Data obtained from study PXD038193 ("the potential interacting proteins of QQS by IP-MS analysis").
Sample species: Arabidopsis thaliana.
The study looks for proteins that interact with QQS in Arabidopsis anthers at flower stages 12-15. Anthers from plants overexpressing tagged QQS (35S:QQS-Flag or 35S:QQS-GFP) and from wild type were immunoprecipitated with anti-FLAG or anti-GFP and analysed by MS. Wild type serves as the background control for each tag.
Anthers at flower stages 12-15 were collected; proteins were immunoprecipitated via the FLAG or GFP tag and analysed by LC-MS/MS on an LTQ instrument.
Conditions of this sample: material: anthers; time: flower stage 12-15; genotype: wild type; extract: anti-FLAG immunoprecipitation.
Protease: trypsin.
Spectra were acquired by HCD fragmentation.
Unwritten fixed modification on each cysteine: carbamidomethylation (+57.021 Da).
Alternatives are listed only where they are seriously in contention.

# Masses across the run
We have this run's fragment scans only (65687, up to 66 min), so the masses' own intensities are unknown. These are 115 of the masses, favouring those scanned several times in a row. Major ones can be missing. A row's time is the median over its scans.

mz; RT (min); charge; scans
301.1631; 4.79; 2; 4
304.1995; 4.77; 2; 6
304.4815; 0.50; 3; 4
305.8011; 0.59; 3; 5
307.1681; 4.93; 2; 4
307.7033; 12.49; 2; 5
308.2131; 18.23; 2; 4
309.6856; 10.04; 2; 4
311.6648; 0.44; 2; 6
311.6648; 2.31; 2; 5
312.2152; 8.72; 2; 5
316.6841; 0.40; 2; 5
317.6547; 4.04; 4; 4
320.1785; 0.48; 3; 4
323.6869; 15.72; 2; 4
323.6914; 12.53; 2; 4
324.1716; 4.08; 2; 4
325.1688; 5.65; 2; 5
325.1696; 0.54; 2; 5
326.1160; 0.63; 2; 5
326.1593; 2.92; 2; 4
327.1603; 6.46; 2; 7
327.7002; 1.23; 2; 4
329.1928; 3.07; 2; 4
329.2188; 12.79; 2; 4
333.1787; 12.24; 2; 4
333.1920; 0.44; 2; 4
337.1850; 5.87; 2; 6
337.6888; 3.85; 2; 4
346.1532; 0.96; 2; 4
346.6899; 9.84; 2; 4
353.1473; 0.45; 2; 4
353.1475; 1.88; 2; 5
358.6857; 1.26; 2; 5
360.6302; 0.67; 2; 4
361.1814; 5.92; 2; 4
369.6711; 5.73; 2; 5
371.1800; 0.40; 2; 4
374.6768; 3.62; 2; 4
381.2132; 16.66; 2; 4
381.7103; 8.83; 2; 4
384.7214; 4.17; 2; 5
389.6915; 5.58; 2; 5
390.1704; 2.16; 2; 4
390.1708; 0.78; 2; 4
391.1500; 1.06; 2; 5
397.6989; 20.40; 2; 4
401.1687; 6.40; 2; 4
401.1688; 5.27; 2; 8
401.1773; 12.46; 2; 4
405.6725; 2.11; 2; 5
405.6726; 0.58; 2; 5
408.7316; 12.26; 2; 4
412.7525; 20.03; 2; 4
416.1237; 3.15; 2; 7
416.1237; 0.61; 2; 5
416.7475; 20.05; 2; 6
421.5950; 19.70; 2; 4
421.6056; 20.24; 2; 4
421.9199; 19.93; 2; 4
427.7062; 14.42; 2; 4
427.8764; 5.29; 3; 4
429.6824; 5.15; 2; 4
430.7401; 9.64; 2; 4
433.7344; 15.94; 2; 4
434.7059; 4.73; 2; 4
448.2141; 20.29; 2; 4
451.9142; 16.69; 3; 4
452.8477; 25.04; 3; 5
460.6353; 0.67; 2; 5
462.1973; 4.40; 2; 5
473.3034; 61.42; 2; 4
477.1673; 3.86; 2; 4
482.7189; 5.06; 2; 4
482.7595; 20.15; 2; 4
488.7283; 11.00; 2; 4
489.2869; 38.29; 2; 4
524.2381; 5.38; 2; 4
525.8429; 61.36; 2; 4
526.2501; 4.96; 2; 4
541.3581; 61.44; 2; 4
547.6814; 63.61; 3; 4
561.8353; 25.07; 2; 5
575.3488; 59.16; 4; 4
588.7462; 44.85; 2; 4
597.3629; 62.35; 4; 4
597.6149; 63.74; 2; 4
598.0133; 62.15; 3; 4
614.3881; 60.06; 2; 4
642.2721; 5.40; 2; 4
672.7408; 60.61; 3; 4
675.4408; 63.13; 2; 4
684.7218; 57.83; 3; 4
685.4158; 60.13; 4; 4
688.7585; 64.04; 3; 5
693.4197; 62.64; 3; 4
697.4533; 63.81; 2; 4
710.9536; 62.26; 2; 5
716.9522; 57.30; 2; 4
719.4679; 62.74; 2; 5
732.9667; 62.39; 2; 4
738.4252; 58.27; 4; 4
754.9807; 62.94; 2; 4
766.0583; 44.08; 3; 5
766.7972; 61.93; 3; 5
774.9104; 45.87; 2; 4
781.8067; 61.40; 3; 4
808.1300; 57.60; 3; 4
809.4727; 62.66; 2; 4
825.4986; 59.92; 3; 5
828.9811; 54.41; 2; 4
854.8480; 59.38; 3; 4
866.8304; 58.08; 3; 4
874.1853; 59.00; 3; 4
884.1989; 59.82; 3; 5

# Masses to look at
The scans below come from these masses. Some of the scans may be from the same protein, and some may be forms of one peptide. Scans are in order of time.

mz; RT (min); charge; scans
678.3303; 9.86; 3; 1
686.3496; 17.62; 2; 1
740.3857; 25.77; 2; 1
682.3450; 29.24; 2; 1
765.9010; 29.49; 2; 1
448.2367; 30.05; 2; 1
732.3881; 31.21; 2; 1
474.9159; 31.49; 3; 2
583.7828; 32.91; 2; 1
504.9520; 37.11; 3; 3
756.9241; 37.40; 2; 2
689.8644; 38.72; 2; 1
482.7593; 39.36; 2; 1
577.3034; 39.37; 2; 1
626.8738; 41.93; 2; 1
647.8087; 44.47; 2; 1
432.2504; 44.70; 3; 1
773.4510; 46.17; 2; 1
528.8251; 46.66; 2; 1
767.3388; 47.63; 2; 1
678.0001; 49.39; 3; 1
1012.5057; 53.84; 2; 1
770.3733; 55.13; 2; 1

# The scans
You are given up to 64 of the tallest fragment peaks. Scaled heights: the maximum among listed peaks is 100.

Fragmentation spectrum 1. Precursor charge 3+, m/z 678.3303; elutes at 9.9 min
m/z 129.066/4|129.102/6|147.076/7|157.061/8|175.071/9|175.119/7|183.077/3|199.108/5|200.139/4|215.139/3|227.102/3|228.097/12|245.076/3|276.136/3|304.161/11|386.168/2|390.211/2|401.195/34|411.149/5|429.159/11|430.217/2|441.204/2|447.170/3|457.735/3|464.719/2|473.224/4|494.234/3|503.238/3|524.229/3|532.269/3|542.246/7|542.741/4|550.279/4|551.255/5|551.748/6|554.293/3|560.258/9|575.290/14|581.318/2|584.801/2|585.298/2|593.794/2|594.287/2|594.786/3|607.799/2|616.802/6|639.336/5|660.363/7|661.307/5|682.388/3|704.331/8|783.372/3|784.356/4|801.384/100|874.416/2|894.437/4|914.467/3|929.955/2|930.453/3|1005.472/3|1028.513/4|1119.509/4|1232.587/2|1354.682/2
Annotation:
129.07  int. AG
147.08  a2
157.06  b2-H2O
175.07  b2
175.12  y1
199.11  int. PT
227.10  int. PE
228.10  b3-H2O
276.14  int. M(ox)K
386.17  b5-H2O
390.21  y3
401.20  y7²⁺
457.74  y8²⁺
494.23  b10-H2O²⁺
503.24  b10²⁺
551.26  b11-H2O²⁺
551.75  b11-NH3²⁺
554.29  int. PTQNL
560.26  b11²⁺
575.29  y5
607.80  b12-H2O²⁺
616.80  b12²⁺
704.33  y6
783.37  y7-H2O
784.36  y7-NH3
801.38  y7
894.44  y16²⁺
914.47  y8
929.96  y17²⁺
930.45  y17²⁺ isotope
1005.47  b10
1028.51  y9
1119.51  b11
1232.59  b12
Candidate: SSAGTM(ox)KPTQNLPEGQQSR
How sure: 0.99
Runners-up: none in contention
Source protein: Rhodanese-like domain-containing protein 14, chloroplastic (At4g27700, Q94A65)

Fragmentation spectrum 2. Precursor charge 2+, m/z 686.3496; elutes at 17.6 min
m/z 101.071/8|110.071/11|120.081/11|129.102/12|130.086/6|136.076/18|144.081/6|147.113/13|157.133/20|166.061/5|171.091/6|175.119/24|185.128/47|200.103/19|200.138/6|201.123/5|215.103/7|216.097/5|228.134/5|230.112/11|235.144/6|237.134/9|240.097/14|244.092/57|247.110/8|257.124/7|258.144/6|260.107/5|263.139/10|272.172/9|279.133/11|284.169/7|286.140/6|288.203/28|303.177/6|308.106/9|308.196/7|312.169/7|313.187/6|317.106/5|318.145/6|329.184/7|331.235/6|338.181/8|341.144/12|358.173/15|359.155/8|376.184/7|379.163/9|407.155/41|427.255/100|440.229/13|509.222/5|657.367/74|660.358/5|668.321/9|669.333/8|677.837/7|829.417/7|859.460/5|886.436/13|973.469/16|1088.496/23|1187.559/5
Annotation:
101.07  immonium Q
157.13  a2
175.12  y1
185.13  b2
258.14  int. GSI
286.14  int. AVD
303.18  y2
317.11  int. DSGG
329.18  int. SIQ
359.16  int. VDSG
657.37  y6
677.84  prec-NH3²⁺
829.42  y8
886.44  y9
973.47  y10
1088.50  y11
1187.56  y12
Candidate: LAVDSGGDPGSIQR
How sure: 0.99
Runners-up: none in contention
Source protein: Uncharacterized protein (At5g27710, A0A178USP8)

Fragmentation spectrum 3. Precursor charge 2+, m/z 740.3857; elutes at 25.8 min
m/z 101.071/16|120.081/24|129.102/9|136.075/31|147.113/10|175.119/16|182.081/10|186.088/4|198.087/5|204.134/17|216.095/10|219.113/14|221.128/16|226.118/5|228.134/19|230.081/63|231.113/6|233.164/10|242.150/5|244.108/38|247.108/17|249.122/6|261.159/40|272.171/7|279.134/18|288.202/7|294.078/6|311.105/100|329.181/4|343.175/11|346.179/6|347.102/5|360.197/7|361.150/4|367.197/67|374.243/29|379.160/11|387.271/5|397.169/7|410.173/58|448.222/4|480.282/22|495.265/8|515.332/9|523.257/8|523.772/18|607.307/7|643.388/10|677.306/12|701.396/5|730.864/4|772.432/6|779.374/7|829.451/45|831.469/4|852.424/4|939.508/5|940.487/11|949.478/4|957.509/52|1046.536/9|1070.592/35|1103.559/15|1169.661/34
Annotation:
101.07  immonium Q
136.08  immonium Y
175.12  y1
228.13  int. GAV
247.11  b2-CH4SO
288.20  y2
311.11  b2
360.20  int. M(ox)VI
387.27  y3
410.17  b3
495.27  a4
515.33  y5
523.26  b4
643.39  y6
772.43  y7
829.45  y8
939.51  y9-H2O
940.49  y9-NH3
957.51  y9
1070.59  y10
1169.66  y11
Candidate: YM(ox)VIQGEQGAVIR
How sure: 0.99
Runners-up: none in contention
Source protein: Profilin (AT9943_LOCUS7159, A0A7G2EDD5)

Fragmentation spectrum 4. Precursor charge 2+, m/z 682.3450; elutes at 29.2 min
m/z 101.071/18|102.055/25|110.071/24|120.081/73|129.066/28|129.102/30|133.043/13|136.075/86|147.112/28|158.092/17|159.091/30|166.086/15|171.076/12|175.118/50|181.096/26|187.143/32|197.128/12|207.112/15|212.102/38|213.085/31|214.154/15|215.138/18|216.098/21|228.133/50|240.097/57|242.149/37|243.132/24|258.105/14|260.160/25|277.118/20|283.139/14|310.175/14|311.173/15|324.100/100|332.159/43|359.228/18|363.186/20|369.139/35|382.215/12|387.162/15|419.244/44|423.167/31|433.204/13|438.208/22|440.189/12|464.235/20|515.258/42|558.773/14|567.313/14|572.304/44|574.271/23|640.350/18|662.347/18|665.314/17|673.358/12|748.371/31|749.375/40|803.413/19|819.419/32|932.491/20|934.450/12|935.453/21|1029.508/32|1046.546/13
Annotation:
101.07  immonium Q
102.06  immonium E
129.10  y1-H2O
136.08  immonium Y
147.11  y1
363.19  y3
464.24  y4
515.26  y9-NH3²⁺
572.30  y10²⁺
819.42  y7
1046.55  y9
Candidate: YGPNLNQLTSEK
How sure: 0.99
Runners-up: none in contention
Source protein: Fatty acyl-CoA reductase 3 (FAR3, Q93ZB9)

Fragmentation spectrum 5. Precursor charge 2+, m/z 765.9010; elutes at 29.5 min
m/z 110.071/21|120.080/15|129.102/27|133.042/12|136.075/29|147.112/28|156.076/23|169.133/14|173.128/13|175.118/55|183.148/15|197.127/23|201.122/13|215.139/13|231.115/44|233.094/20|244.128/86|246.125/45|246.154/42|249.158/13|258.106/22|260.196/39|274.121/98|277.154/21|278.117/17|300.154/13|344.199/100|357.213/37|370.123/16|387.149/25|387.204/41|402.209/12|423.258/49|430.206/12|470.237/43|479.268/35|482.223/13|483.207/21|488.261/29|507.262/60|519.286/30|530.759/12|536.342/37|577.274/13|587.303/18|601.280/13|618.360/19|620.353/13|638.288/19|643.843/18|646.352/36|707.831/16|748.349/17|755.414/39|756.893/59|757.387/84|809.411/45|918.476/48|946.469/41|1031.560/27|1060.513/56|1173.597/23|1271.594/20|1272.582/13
Annotation:
110.07  immonium H
136.08  immonium Y
175.12  y1
244.13  int. VGS
258.11  b2
370.12  b3-NH3
387.15  b3
482.22  b4-H2O
483.21  b4-NH3
519.29  y5
618.36  y6
755.41  y7
756.89  prec-H2O²⁺
757.39  prec-NH3²⁺
918.48  y8
1031.56  y9
Candidate: QEEIIYHVGSSLR
How sure: 0.99
Runners-up: none in contention
Source protein: Fatty acyl-CoA reductase 3 (FAR3, Q93ZB9)

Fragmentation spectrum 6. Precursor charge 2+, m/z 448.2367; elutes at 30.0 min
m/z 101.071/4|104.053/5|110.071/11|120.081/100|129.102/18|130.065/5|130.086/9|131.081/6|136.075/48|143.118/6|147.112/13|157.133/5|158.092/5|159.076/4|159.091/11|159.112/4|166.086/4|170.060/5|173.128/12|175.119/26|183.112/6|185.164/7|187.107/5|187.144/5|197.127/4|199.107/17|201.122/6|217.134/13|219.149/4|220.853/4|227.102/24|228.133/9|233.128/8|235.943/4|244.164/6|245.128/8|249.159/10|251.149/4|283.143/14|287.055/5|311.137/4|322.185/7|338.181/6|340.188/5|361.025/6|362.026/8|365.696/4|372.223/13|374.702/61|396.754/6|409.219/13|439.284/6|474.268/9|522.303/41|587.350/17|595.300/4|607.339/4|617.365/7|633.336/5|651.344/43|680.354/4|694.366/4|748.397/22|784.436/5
Annotation:
120.08  immonium F
136.08  immonium Y
158.09  y1-NH3
175.12  y1
199.11  int. PE-CO
217.13  a2
227.10  int. PE
245.13  b2
338.18  y2
340.19  int. PEL
365.70  y6-H2O²⁺
374.70  y6²⁺
409.22  y3
522.30  y4
633.34  y5-H2O
651.34  y5
748.40  y6
Candidate: FPELAYR
How sure: 0.99
Runners-up: none in contention
Source protein: Fatty acyl-CoA reductase 3 (FAR3, Q93ZB9)

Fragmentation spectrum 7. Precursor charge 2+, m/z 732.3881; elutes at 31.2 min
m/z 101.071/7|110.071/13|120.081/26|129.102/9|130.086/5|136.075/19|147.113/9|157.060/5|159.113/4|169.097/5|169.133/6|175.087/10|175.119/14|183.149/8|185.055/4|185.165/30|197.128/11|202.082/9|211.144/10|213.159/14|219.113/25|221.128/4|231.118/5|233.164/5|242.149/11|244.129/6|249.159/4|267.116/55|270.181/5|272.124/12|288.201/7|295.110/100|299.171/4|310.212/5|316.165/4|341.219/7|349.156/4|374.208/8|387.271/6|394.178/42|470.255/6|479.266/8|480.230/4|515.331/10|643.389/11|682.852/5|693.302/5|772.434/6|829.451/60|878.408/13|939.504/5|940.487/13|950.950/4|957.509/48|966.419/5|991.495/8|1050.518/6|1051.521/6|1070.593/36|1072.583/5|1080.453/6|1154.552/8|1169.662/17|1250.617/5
Relative to scan 3, this peptide measures about 16.00 Da lighter. The peaks in common include that scan's y3, y5, y6, y7, y8, y9, y10 and y11. Shifted by that mass: that scan's b2 to 295.11, b3 to 394.18.
Annotation:
101.07  immonium Q
136.08  immonium Y
175.12  y1
185.17  int. VI-CO
213.16  int. VI
231.12  int. MV
242.15  int. IQ
267.12  a2
288.20  y2
295.11  b2
299.17  int. IQG
341.22  int. VIQ
387.27  y3
394.18  b3
470.26  y9-H2O²⁺
515.33  y5
643.39  y6
772.43  y7
829.45  y8
939.50  y9-H2O
940.49  y9-NH3
957.51  y9
1070.59  y10
1169.66  y11
Candidate: YMVIQGEQGAVIR
How sure: 0.99
Runners-up: none in contention
Source protein: Profilin (AT9943_LOCUS7159, A0A7G2EDD5)

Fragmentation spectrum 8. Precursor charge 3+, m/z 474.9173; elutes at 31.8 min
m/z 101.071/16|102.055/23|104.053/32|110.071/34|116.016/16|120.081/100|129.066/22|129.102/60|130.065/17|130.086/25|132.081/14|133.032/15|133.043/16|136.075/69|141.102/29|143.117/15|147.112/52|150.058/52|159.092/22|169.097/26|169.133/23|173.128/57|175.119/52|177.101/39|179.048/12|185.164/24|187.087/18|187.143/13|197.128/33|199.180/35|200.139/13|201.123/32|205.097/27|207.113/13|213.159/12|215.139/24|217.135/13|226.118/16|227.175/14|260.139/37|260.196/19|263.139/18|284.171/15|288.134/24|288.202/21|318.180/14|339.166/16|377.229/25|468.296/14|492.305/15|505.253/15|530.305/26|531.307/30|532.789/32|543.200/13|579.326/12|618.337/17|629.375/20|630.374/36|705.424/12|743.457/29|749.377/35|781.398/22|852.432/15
Annotation:
101.07  immonium Q
102.06  immonium E
110.07  immonium H
129.10  y1-H2O
130.09  y1-NH3
147.11  y1
159.09  immonium W
260.14  a2
284.17  y2
288.13  b2
468.30  y4
532.79  y9²⁺
Candidate: TWAPQEEILAHK
How sure: 0.90
Runners-up: none in contention
Source protein: UDP-glycosyltransferase 72C1 (UGT72C1, O23205)

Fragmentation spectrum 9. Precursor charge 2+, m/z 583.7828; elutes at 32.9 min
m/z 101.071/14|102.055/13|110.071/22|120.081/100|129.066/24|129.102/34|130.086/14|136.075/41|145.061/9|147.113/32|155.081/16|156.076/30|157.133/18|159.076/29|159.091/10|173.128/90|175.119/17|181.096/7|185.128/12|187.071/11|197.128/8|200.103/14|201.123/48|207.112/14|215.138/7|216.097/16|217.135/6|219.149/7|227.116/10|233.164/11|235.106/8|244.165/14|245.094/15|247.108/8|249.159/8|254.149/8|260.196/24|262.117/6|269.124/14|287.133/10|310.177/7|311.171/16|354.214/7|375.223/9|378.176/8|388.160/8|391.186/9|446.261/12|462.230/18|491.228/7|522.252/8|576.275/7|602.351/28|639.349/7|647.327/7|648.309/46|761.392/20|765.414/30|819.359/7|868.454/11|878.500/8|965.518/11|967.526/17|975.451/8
Annotation:
102.06  immonium E
120.08  immonium F
145.06  b2
159.09  immonium W
175.12  y1
262.12  int. GGF
287.13  y2-NH3
388.16  b5-H2O
462.23  y4
648.31  y5
761.39  y6
Candidate: GSGGFIWASER
How sure: 0.99
Runners-up: none in contention
Source protein: Dipeptidyl peptidase IV-like protein (MOP9.8, Q9FNF6)
Another precursor seems to contribute: AGASLYGVADLK [z=2] - b2 129.07, y1 147.11, b3 200.10, y2 260.20, y3 375.22, y4 446.26, y6 602.35, y7 765.41, y8 878.50

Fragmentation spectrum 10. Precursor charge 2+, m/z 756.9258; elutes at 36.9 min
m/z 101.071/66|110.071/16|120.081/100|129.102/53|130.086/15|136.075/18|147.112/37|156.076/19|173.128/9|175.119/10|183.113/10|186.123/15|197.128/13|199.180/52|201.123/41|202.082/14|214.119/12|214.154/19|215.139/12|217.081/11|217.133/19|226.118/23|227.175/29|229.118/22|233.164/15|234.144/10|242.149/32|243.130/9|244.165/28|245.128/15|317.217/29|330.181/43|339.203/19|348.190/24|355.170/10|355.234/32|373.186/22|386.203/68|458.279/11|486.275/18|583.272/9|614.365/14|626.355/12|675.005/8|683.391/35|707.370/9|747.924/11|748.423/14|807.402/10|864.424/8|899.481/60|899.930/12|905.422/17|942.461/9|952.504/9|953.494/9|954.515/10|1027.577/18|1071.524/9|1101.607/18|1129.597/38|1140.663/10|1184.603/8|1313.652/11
Annotation:
101.07  immonium Q
120.08  immonium F
129.10  y1-H2O
130.09  y1-NH3
147.11  y1
217.13  a2
245.13  b2
317.22  y3
339.20  int. PQL
373.19  b3
458.28  a4
486.28  b4
583.27  int. PQEID
614.37  b5
626.36  y11-NH3²⁺
683.39  y12²⁺
747.92  prec-H2O²⁺
748.42  prec-H2O²⁺ isotope
899.48  y8
1027.58  y9
1140.66  y10
Candidate: FPQLKPQEIDGIK
How sure: 0.99
Runners-up: none in contention
Source protein: Profilin (AT9943_LOCUS7159, A0A7G2EDD5)

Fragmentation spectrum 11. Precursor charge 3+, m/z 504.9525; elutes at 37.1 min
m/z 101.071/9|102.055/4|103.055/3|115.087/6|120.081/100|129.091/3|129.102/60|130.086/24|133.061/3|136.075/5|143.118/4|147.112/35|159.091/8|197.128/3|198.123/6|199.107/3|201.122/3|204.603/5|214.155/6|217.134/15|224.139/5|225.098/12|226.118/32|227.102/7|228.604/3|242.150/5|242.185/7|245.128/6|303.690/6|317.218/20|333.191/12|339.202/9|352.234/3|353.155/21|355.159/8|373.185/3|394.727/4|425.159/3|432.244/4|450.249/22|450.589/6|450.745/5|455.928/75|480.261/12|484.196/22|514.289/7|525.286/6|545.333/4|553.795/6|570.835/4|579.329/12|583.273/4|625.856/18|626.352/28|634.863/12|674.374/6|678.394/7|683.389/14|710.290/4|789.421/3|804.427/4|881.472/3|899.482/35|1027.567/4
The same neutral mass as scan 10, in a different charge state and at about the same time. Recurring here: scan 10's b2, b3, y1, y3, y8, y9 and y12²⁺.
Annotation:
101.07  immonium Q
102.06  immonium E
120.08  immonium F
129.10  y1-H2O
130.09  y1-NH3
147.11  y1
198.12  int. PQ-CO
214.16  int. QL-CO
217.13  a2
226.12  int. PQ
242.15  int. QL
242.19  y2-H2O
245.13  b2
317.22  y3
339.20  int. PQL
355.16  int. PQE
373.19  b3
432.24  y4
450.25  y8²⁺
455.93  y12³⁺
514.29  y9²⁺
545.33  y5
570.84  y10²⁺
583.27  int. PQEID
625.86  y11-H2O²⁺
626.35  y11-NH3²⁺
634.86  y11²⁺
674.37  y6
683.39  y12²⁺
881.47  y8-H2O
899.48  y8
1027.57  y9
Candidate: FPQLKPQEIDGIK
How sure: 0.99
Runners-up: none in contention
Source protein: Profilin (AT9943_LOCUS7159, A0A7G2EDD5)

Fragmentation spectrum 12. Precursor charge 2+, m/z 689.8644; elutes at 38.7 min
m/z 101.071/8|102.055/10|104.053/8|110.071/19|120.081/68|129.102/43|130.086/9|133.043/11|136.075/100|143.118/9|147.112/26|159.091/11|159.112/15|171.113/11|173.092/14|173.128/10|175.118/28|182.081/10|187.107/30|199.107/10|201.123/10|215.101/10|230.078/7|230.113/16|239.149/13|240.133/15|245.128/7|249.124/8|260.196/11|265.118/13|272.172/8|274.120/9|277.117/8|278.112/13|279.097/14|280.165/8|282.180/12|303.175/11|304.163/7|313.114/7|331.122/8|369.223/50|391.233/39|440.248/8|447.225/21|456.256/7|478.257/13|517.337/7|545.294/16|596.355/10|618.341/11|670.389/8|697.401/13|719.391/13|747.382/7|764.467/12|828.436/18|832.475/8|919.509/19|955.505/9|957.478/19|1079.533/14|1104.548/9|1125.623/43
Annotation:
129.10  y1-H2O
130.09  y1-NH3
133.04  immonium C(cam)
147.11  y1
159.11  a2
187.11  b2
260.20  y2
282.18  b3-H2O
517.34  y5
719.39  y7
832.48  y8
919.51  y9
1079.53  y10
Candidate: VSLCSLSDGTVLK
How sure: 0.99
Runners-up: none in contention
Source protein: Dipeptidyl peptidase IV-like protein (MOP9.8, Q9FNF6)

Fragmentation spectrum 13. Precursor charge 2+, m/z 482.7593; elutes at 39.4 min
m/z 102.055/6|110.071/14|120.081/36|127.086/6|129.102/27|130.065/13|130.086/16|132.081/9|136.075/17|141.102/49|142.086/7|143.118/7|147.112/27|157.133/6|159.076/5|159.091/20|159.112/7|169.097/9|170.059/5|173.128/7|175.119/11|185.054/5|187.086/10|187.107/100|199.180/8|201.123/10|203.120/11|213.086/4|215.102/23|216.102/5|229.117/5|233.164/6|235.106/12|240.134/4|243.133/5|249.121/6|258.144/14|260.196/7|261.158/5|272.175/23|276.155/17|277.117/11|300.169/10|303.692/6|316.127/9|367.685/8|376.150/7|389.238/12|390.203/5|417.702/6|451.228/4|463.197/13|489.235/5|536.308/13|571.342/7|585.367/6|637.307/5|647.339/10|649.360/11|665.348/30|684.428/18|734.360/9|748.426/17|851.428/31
Annotation:
102.06  immonium E
120.08  immonium F
129.10  y1-H2O
130.09  y1-NH3
147.11  y1
159.09  immonium W
258.14  y2-H2O
272.18  a2
276.16  y2
300.17  b2
389.24  y3
390.20  int. EFI
417.70  y6-NH3²⁺
463.20  int. WEF
536.31  y4
647.34  y5-H2O
665.35  y5
851.43  y6
Candidate: IWEFIEK
How sure: 0.99
Runners-up: none in contention
Source protein: Dipeptidyl peptidase IV-like protein (MOP9.8, Q9FNF6)

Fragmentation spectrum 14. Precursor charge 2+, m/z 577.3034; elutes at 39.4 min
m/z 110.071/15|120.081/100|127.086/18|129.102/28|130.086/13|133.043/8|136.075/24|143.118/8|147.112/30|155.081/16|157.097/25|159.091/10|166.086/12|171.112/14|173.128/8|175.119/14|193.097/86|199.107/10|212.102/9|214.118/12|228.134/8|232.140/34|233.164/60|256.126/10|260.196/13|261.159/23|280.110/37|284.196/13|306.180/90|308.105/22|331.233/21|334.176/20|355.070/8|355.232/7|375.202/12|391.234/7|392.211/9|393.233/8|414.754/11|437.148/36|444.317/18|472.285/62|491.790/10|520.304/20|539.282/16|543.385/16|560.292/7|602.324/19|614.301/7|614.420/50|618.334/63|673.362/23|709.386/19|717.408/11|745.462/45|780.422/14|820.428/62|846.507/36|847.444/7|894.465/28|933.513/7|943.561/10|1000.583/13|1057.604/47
Annotation:
120.08  immonium F
136.08  immonium Y
175.12  y1
232.14  y2
306.18  a3
334.18  b3
673.36  y6
820.43  y7
Candidate: IYGFDVQVGR
How sure: 0.40
Runners-up: none in contention
Source protein: Uncharacterized protein (At5g50970, A0A178UJ71), if the peptide is right

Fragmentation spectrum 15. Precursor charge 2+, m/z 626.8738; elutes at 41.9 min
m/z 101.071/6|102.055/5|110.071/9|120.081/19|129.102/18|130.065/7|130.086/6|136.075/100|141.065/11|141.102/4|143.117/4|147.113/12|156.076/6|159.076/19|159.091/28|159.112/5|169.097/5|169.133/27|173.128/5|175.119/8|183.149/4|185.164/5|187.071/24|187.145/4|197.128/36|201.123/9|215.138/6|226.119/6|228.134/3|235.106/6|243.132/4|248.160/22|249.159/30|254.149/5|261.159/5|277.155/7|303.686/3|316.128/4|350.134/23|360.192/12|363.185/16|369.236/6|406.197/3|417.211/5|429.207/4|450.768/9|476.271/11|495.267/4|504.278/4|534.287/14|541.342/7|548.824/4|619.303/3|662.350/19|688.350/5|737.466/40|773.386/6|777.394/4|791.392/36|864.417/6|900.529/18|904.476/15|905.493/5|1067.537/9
Annotation:
129.10  a2
136.08  immonium Y
175.12  y1
254.15  b3
360.19  int. PVY
369.24  y7²⁺
417.21  int. YPVG
450.77  y8²⁺
541.34  y5
548.82  y10²⁺
737.47  y7
900.53  y8
Candidate: GVPVYPVGPLVR
How sure: 0.99
Runners-up: none in contention
Source protein: UDP-glycosyltransferase 72C1 (UGT72C1, O23205)

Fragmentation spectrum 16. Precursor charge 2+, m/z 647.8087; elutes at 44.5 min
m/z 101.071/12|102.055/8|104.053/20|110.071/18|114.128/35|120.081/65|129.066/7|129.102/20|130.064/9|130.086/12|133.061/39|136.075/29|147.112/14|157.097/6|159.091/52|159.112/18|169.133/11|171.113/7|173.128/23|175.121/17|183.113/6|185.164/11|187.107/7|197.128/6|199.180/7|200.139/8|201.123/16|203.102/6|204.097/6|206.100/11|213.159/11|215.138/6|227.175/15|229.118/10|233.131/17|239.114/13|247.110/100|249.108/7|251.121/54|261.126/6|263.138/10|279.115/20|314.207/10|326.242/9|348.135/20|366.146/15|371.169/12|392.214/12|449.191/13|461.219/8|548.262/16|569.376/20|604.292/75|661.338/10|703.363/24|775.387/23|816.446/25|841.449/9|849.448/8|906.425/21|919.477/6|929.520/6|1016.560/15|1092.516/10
Annotation:
104.05  immonium M
159.09  immonium W
175.12  y1
203.10  b2
371.17  b3-H2O
449.19  y4
548.26  y5
661.34  y6
775.39  y7
906.43  y8
1092.52  y9
Candidate: TTWMNLVCGGR
How sure: 0.99
Runners-up: none in contention
Source protein: Dipeptidyl peptidase IV-like protein (MOP9.8, Q9FNF6)

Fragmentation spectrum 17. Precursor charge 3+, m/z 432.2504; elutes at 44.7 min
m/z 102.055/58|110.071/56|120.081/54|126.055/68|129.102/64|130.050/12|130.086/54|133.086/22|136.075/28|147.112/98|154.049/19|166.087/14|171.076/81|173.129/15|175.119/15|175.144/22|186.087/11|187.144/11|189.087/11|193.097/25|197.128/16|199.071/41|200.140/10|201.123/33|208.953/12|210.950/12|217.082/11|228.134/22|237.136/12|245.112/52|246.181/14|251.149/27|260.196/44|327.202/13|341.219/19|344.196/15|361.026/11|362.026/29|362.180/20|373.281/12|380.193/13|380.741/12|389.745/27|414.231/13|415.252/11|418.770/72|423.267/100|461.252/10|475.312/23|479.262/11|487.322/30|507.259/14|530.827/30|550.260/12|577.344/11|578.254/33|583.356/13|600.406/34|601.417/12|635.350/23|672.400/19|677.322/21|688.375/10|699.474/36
Annotation:
102.06  a1
110.07  immonium H
129.10  y1-H2O
130.09  y1-NH3
147.11  y1
187.14  y3²⁺
189.09  a2
199.07  b2-H2O
217.08  b2
260.20  y2
327.20  int. VLN
341.22  int. LNL
362.18  int. ELH-H2O
373.28  y3
380.19  int. ELH
418.77  y7²⁺
475.31  y8²⁺
479.26  int. ELHV
487.32  y4
530.83  y9-H2O²⁺
578.25  b5-H2O
600.41  y5
677.32  b6-H2O
699.47  y6
Candidate: ESELHVLNLLK
How sure: 0.99
Runners-up: none in contention
Source protein: Dipeptidyl peptidase IV-like protein (MOP9.8, Q9FNF6)

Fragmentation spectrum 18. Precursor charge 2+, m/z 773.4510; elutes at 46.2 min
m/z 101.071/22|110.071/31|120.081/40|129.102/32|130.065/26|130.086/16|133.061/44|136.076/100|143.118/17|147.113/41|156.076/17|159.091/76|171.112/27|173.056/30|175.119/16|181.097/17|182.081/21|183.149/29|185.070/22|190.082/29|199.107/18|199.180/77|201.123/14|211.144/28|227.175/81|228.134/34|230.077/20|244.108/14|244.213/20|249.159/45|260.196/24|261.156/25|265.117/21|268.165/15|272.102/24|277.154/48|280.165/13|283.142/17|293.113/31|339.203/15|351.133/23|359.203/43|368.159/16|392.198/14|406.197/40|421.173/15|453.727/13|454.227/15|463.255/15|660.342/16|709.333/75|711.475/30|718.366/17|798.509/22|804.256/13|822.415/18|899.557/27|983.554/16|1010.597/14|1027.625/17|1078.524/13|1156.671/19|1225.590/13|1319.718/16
Annotation:
101.07  immonium Q
129.10  y1-H2O
130.09  y1-NH3
136.08  immonium Y
147.11  y1
199.18  a2
227.18  b2
260.20  y2
339.20  int. PIQ
406.20  int. LYE
421.17  int. YEQ
711.48  y6
798.51  y7
899.56  y8
1319.72  y11
Candidate: ILYEQTSPIQILK
How sure: 0.99
Runners-up: none in contention
Source protein: Dipeptidyl peptidase IV-like protein (MOP9.8, Q9FNF6)

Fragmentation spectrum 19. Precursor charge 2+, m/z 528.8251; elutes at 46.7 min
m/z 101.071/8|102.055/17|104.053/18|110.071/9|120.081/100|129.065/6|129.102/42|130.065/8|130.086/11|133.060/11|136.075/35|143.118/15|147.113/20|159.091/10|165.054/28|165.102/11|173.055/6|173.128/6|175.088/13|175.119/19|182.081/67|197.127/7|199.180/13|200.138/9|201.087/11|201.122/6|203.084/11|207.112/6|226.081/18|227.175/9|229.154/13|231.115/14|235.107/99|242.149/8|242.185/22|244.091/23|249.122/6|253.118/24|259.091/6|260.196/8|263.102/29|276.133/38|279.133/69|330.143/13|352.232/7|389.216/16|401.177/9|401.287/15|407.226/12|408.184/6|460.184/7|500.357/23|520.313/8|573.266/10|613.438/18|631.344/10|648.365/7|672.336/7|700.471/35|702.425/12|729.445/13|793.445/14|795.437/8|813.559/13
Annotation:
102.06  a1
175.12  y1
226.08  b2-H2O
244.09  b2
401.29  y3
500.36  y4
520.31  prec-NH3²⁺
613.44  y5
700.47  y6
813.56  y7
Candidate: ENLSLVLLR
How sure: 0.99
Runners-up: none in contention
Source protein: Fatty acyl-CoA reductase 3 (FAR3, Q93ZB9)

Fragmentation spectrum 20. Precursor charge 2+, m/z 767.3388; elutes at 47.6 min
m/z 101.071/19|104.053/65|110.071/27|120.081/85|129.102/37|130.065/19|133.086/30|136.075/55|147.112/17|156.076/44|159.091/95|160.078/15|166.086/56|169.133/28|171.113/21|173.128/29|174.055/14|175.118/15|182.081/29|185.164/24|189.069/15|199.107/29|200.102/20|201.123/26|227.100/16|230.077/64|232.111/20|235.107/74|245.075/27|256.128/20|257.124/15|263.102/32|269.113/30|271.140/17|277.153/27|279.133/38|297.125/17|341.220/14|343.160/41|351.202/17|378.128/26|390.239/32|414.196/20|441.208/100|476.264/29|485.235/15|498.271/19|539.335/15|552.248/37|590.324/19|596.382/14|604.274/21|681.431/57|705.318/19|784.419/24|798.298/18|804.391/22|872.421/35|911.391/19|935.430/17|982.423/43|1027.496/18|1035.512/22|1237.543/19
Annotation:
104.05  immonium M
110.07  immonium H
120.08  immonium F
166.09  y1
235.11  a2
256.13  int. PTG
263.10  b2
297.13  y2
378.13  b3
552.25  y5
798.30  b7
911.39  b8
982.42  b9
1027.50  y10
1237.54  b12
Candidate: DFDEPGHLAPTGMF
How sure: 0.99
Runners-up: none in contention
Source protein: Profilin (AT9943_LOCUS7159, A0A7G2EDD5)

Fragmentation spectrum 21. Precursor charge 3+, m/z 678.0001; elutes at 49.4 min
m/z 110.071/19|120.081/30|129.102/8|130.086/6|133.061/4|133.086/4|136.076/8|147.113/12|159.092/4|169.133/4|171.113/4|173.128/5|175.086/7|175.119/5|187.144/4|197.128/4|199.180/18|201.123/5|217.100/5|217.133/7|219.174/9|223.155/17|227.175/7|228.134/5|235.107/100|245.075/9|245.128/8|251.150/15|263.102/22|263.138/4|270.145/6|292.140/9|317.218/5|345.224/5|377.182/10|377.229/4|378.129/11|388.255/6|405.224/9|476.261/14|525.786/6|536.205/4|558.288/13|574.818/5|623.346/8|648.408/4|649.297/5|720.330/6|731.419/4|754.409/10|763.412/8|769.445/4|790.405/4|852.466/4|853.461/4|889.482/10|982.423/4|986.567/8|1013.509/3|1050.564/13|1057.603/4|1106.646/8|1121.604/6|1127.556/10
Against scan 20, this peptide measures about 498.32 Da heavier. The peaks in common include scan 20's b2, b3 and b9. Moved by the same mass: that scan's y5 to 1050.56 (y10 here).
Annotation:
110.07  immonium H
120.08  immonium F
129.10  y1-H2O
130.09  y1-NH3
147.11  y1
171.11  int. GL
223.16  int. HL-CO
235.11  a2
245.08  int. DE
251.15  int. HL
263.10  b2
270.15  int. APT
292.14  int. PGH
317.22  y3
378.13  b3
388.26  y4
405.22  int. PGHL
476.26  int. PGHLA
525.79  y10²⁺
648.41  y6
731.42  y15-CH4SO²⁺
754.41  y15-H2O²⁺
763.41  y15²⁺
852.47  y8
982.42  b9
986.57  y10-CH4SO
1050.56  y10
1057.60  y11-CH4SO
1121.60  y11
Candidate: DFDEPGHLAPTGM(ox)FLAGLK
How sure: 0.99
Runners-up: none in contention
Source protein: Profilin (AT9943_LOCUS7159, A0A7G2EDD5)

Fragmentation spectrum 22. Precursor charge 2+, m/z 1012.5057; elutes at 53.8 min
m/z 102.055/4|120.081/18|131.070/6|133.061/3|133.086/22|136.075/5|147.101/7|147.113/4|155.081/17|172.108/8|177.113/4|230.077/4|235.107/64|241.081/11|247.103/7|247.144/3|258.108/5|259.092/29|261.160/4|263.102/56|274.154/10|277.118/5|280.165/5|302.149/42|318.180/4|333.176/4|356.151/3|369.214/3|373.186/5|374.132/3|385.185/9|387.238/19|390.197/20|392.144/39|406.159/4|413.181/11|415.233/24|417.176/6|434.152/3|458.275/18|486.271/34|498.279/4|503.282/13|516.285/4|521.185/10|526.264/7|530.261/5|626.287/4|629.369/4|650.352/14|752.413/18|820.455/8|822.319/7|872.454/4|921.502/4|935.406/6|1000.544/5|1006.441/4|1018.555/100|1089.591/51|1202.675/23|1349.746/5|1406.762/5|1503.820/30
Annotation:
102.06  immonium E
120.08  immonium F
147.11  y1
155.08  int. PG
235.11  a2
241.08  int. EE-H2O
259.09  int. EE
261.16  int. FL
263.10  b2
277.12  int. FE
302.15  int. PGF
318.18  int. GFL
333.18  y3
369.21  int. PTGL
374.13  b3-H2O
390.20  y4
392.14  b3
406.16  int. FEE
415.23  int. PGFL
486.27  int. PGFLA
503.28  y5
521.19  b4
629.37  int. PTGLFL
650.35  y6
752.41  y15²⁺
820.46  y8
872.45  y17-H2O²⁺
921.50  y9
935.41  b8
1000.54  y10-H2O
1006.44  b9
1018.56  y10
1089.59  y11
1202.68  y12
1349.75  y13
1406.76  y14
1503.82  y15
Candidate: DFEEPGFLAPTGLFLGGEK
How sure: 0.99
Runners-up: none in contention
Source protein: Profilin (AT9943_LOCUS7159, A0A7G2EDD5)

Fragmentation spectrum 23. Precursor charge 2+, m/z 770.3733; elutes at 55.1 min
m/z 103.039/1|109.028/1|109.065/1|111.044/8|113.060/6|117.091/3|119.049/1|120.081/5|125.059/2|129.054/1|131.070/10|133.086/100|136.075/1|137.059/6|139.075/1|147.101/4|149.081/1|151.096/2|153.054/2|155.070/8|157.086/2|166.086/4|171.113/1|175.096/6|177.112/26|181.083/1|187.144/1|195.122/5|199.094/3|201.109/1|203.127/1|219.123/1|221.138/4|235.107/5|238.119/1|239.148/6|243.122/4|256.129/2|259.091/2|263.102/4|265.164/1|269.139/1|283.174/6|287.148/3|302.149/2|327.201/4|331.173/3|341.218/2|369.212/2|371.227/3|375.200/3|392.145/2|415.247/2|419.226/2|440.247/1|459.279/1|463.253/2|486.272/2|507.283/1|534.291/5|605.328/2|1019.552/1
Against scan 22, this peptide measures about 484.26 Da lighter. The peaks in common include scan 22's b2 and b3. Moved by the same mass: scan 22's y6 to 166.09 (y1 here), y10 to 534.29 (y5 here), y11 to 605.33 (y6 here), y15 to 1019.55 (y10 here).
Annotation:
120.08  immonium F
166.09  y1
235.11  a2
263.10  b2
392.15  b3
419.23  y4-H2O
534.29  y5
605.33  y6
1019.55  y10
Candidate: DFEEPGFLAPTGLF
How sure: 0.80
Runners-up: none in contention
Source protein: Profilin (AT9943_LOCUS7159, A0A7G2EDD5), if the peptide is right

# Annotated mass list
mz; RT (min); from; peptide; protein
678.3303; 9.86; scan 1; SSAGTM(ox)KPTQNLPEGQQSR; At4g27700
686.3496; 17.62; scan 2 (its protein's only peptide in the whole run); LAVDSGGDPGSIQR; Uncharacterized protein (A0A178USP8) (rests on one peptide)
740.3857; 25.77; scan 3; YM(ox)VIQGEQGAVIR; Profilin (A0A7G2EDD5)
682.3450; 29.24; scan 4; YGPNLNQLTSEK; FAR3
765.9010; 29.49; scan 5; QEEIIYHVGSSLR; FAR3
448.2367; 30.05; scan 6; FPELAYR; FAR3
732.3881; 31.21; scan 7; YMVIQGEQGAVIR; Profilin (A0A7G2EDD5)
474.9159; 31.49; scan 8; TWAPQEEILAHK; UGT72C1
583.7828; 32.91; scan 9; GSGGFIWASER; MOP9.8
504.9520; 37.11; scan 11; FPQLKPQEIDGIK; Profilin (A0A7G2EDD5)
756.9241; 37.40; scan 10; FPQLKPQEIDGIK; Profilin (A0A7G2EDD5)
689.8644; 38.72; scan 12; VSLCSLSDGTVLK; MOP9.8
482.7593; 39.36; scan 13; IWEFIEK; MOP9.8
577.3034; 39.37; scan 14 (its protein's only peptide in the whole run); IYGFDVQVGR (only a guess); Uncharacterized protein (A0A178UJ71), if the peptide is right (rests on one peptide)
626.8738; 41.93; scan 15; GVPVYPVGPLVR; UGT72C1
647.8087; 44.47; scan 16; TTWMNLVCGGR; MOP9.8
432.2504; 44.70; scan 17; ESELHVLNLLK; MOP9.8
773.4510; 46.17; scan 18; ILYEQTSPIQILK; MOP9.8
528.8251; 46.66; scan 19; ENLSLVLLR; FAR3
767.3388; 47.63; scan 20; DFDEPGHLAPTGMF; Profilin (A0A7G2EDD5)
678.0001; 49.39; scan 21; DFDEPGHLAPTGM(ox)FLAGLK; Profilin (A0A7G2EDD5)
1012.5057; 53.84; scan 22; DFEEPGFLAPTGLFLGGEK; Profilin (A0A7G2EDD5)
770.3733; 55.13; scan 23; DFEEPGFLAPTGLF (uncertain); Profilin (A0A7G2EDD5), if the peptide is right

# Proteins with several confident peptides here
- Scans 3, 7, 10, 11, 20, 21 and 22: 5 peptides of Profilin (AT9943_LOCUS7159, A0A7G2EDD5). These scans cover residues 56-74, 155-167 and 169-200 of its 247 residues. Scan 23 may belong here too.
- Scans 4, 5, 6 and 19: 4 peptides of Fatty acyl-CoA reductase 3 (FAR3, Q93ZB9). These scans cover residues 79-90, 257-265, 333-345 and 353-359 of its 493 residues.
- Scans 8 and 15: 2 peptides of UDP-glycosyltransferase 72C1 (UGT72C1, O23205). These scans cover residues 232-243 and 342-353 of its 457 residues.
- Scans 9, 12, 13, 16, 17 and 18: 6 peptides of Dipeptidyl peptidase IV-like protein (MOP9.8, Q9FNF6). These scans cover residues 157-167, 266-276, 348-358, 460-485 and 738-744 of its 746 residues.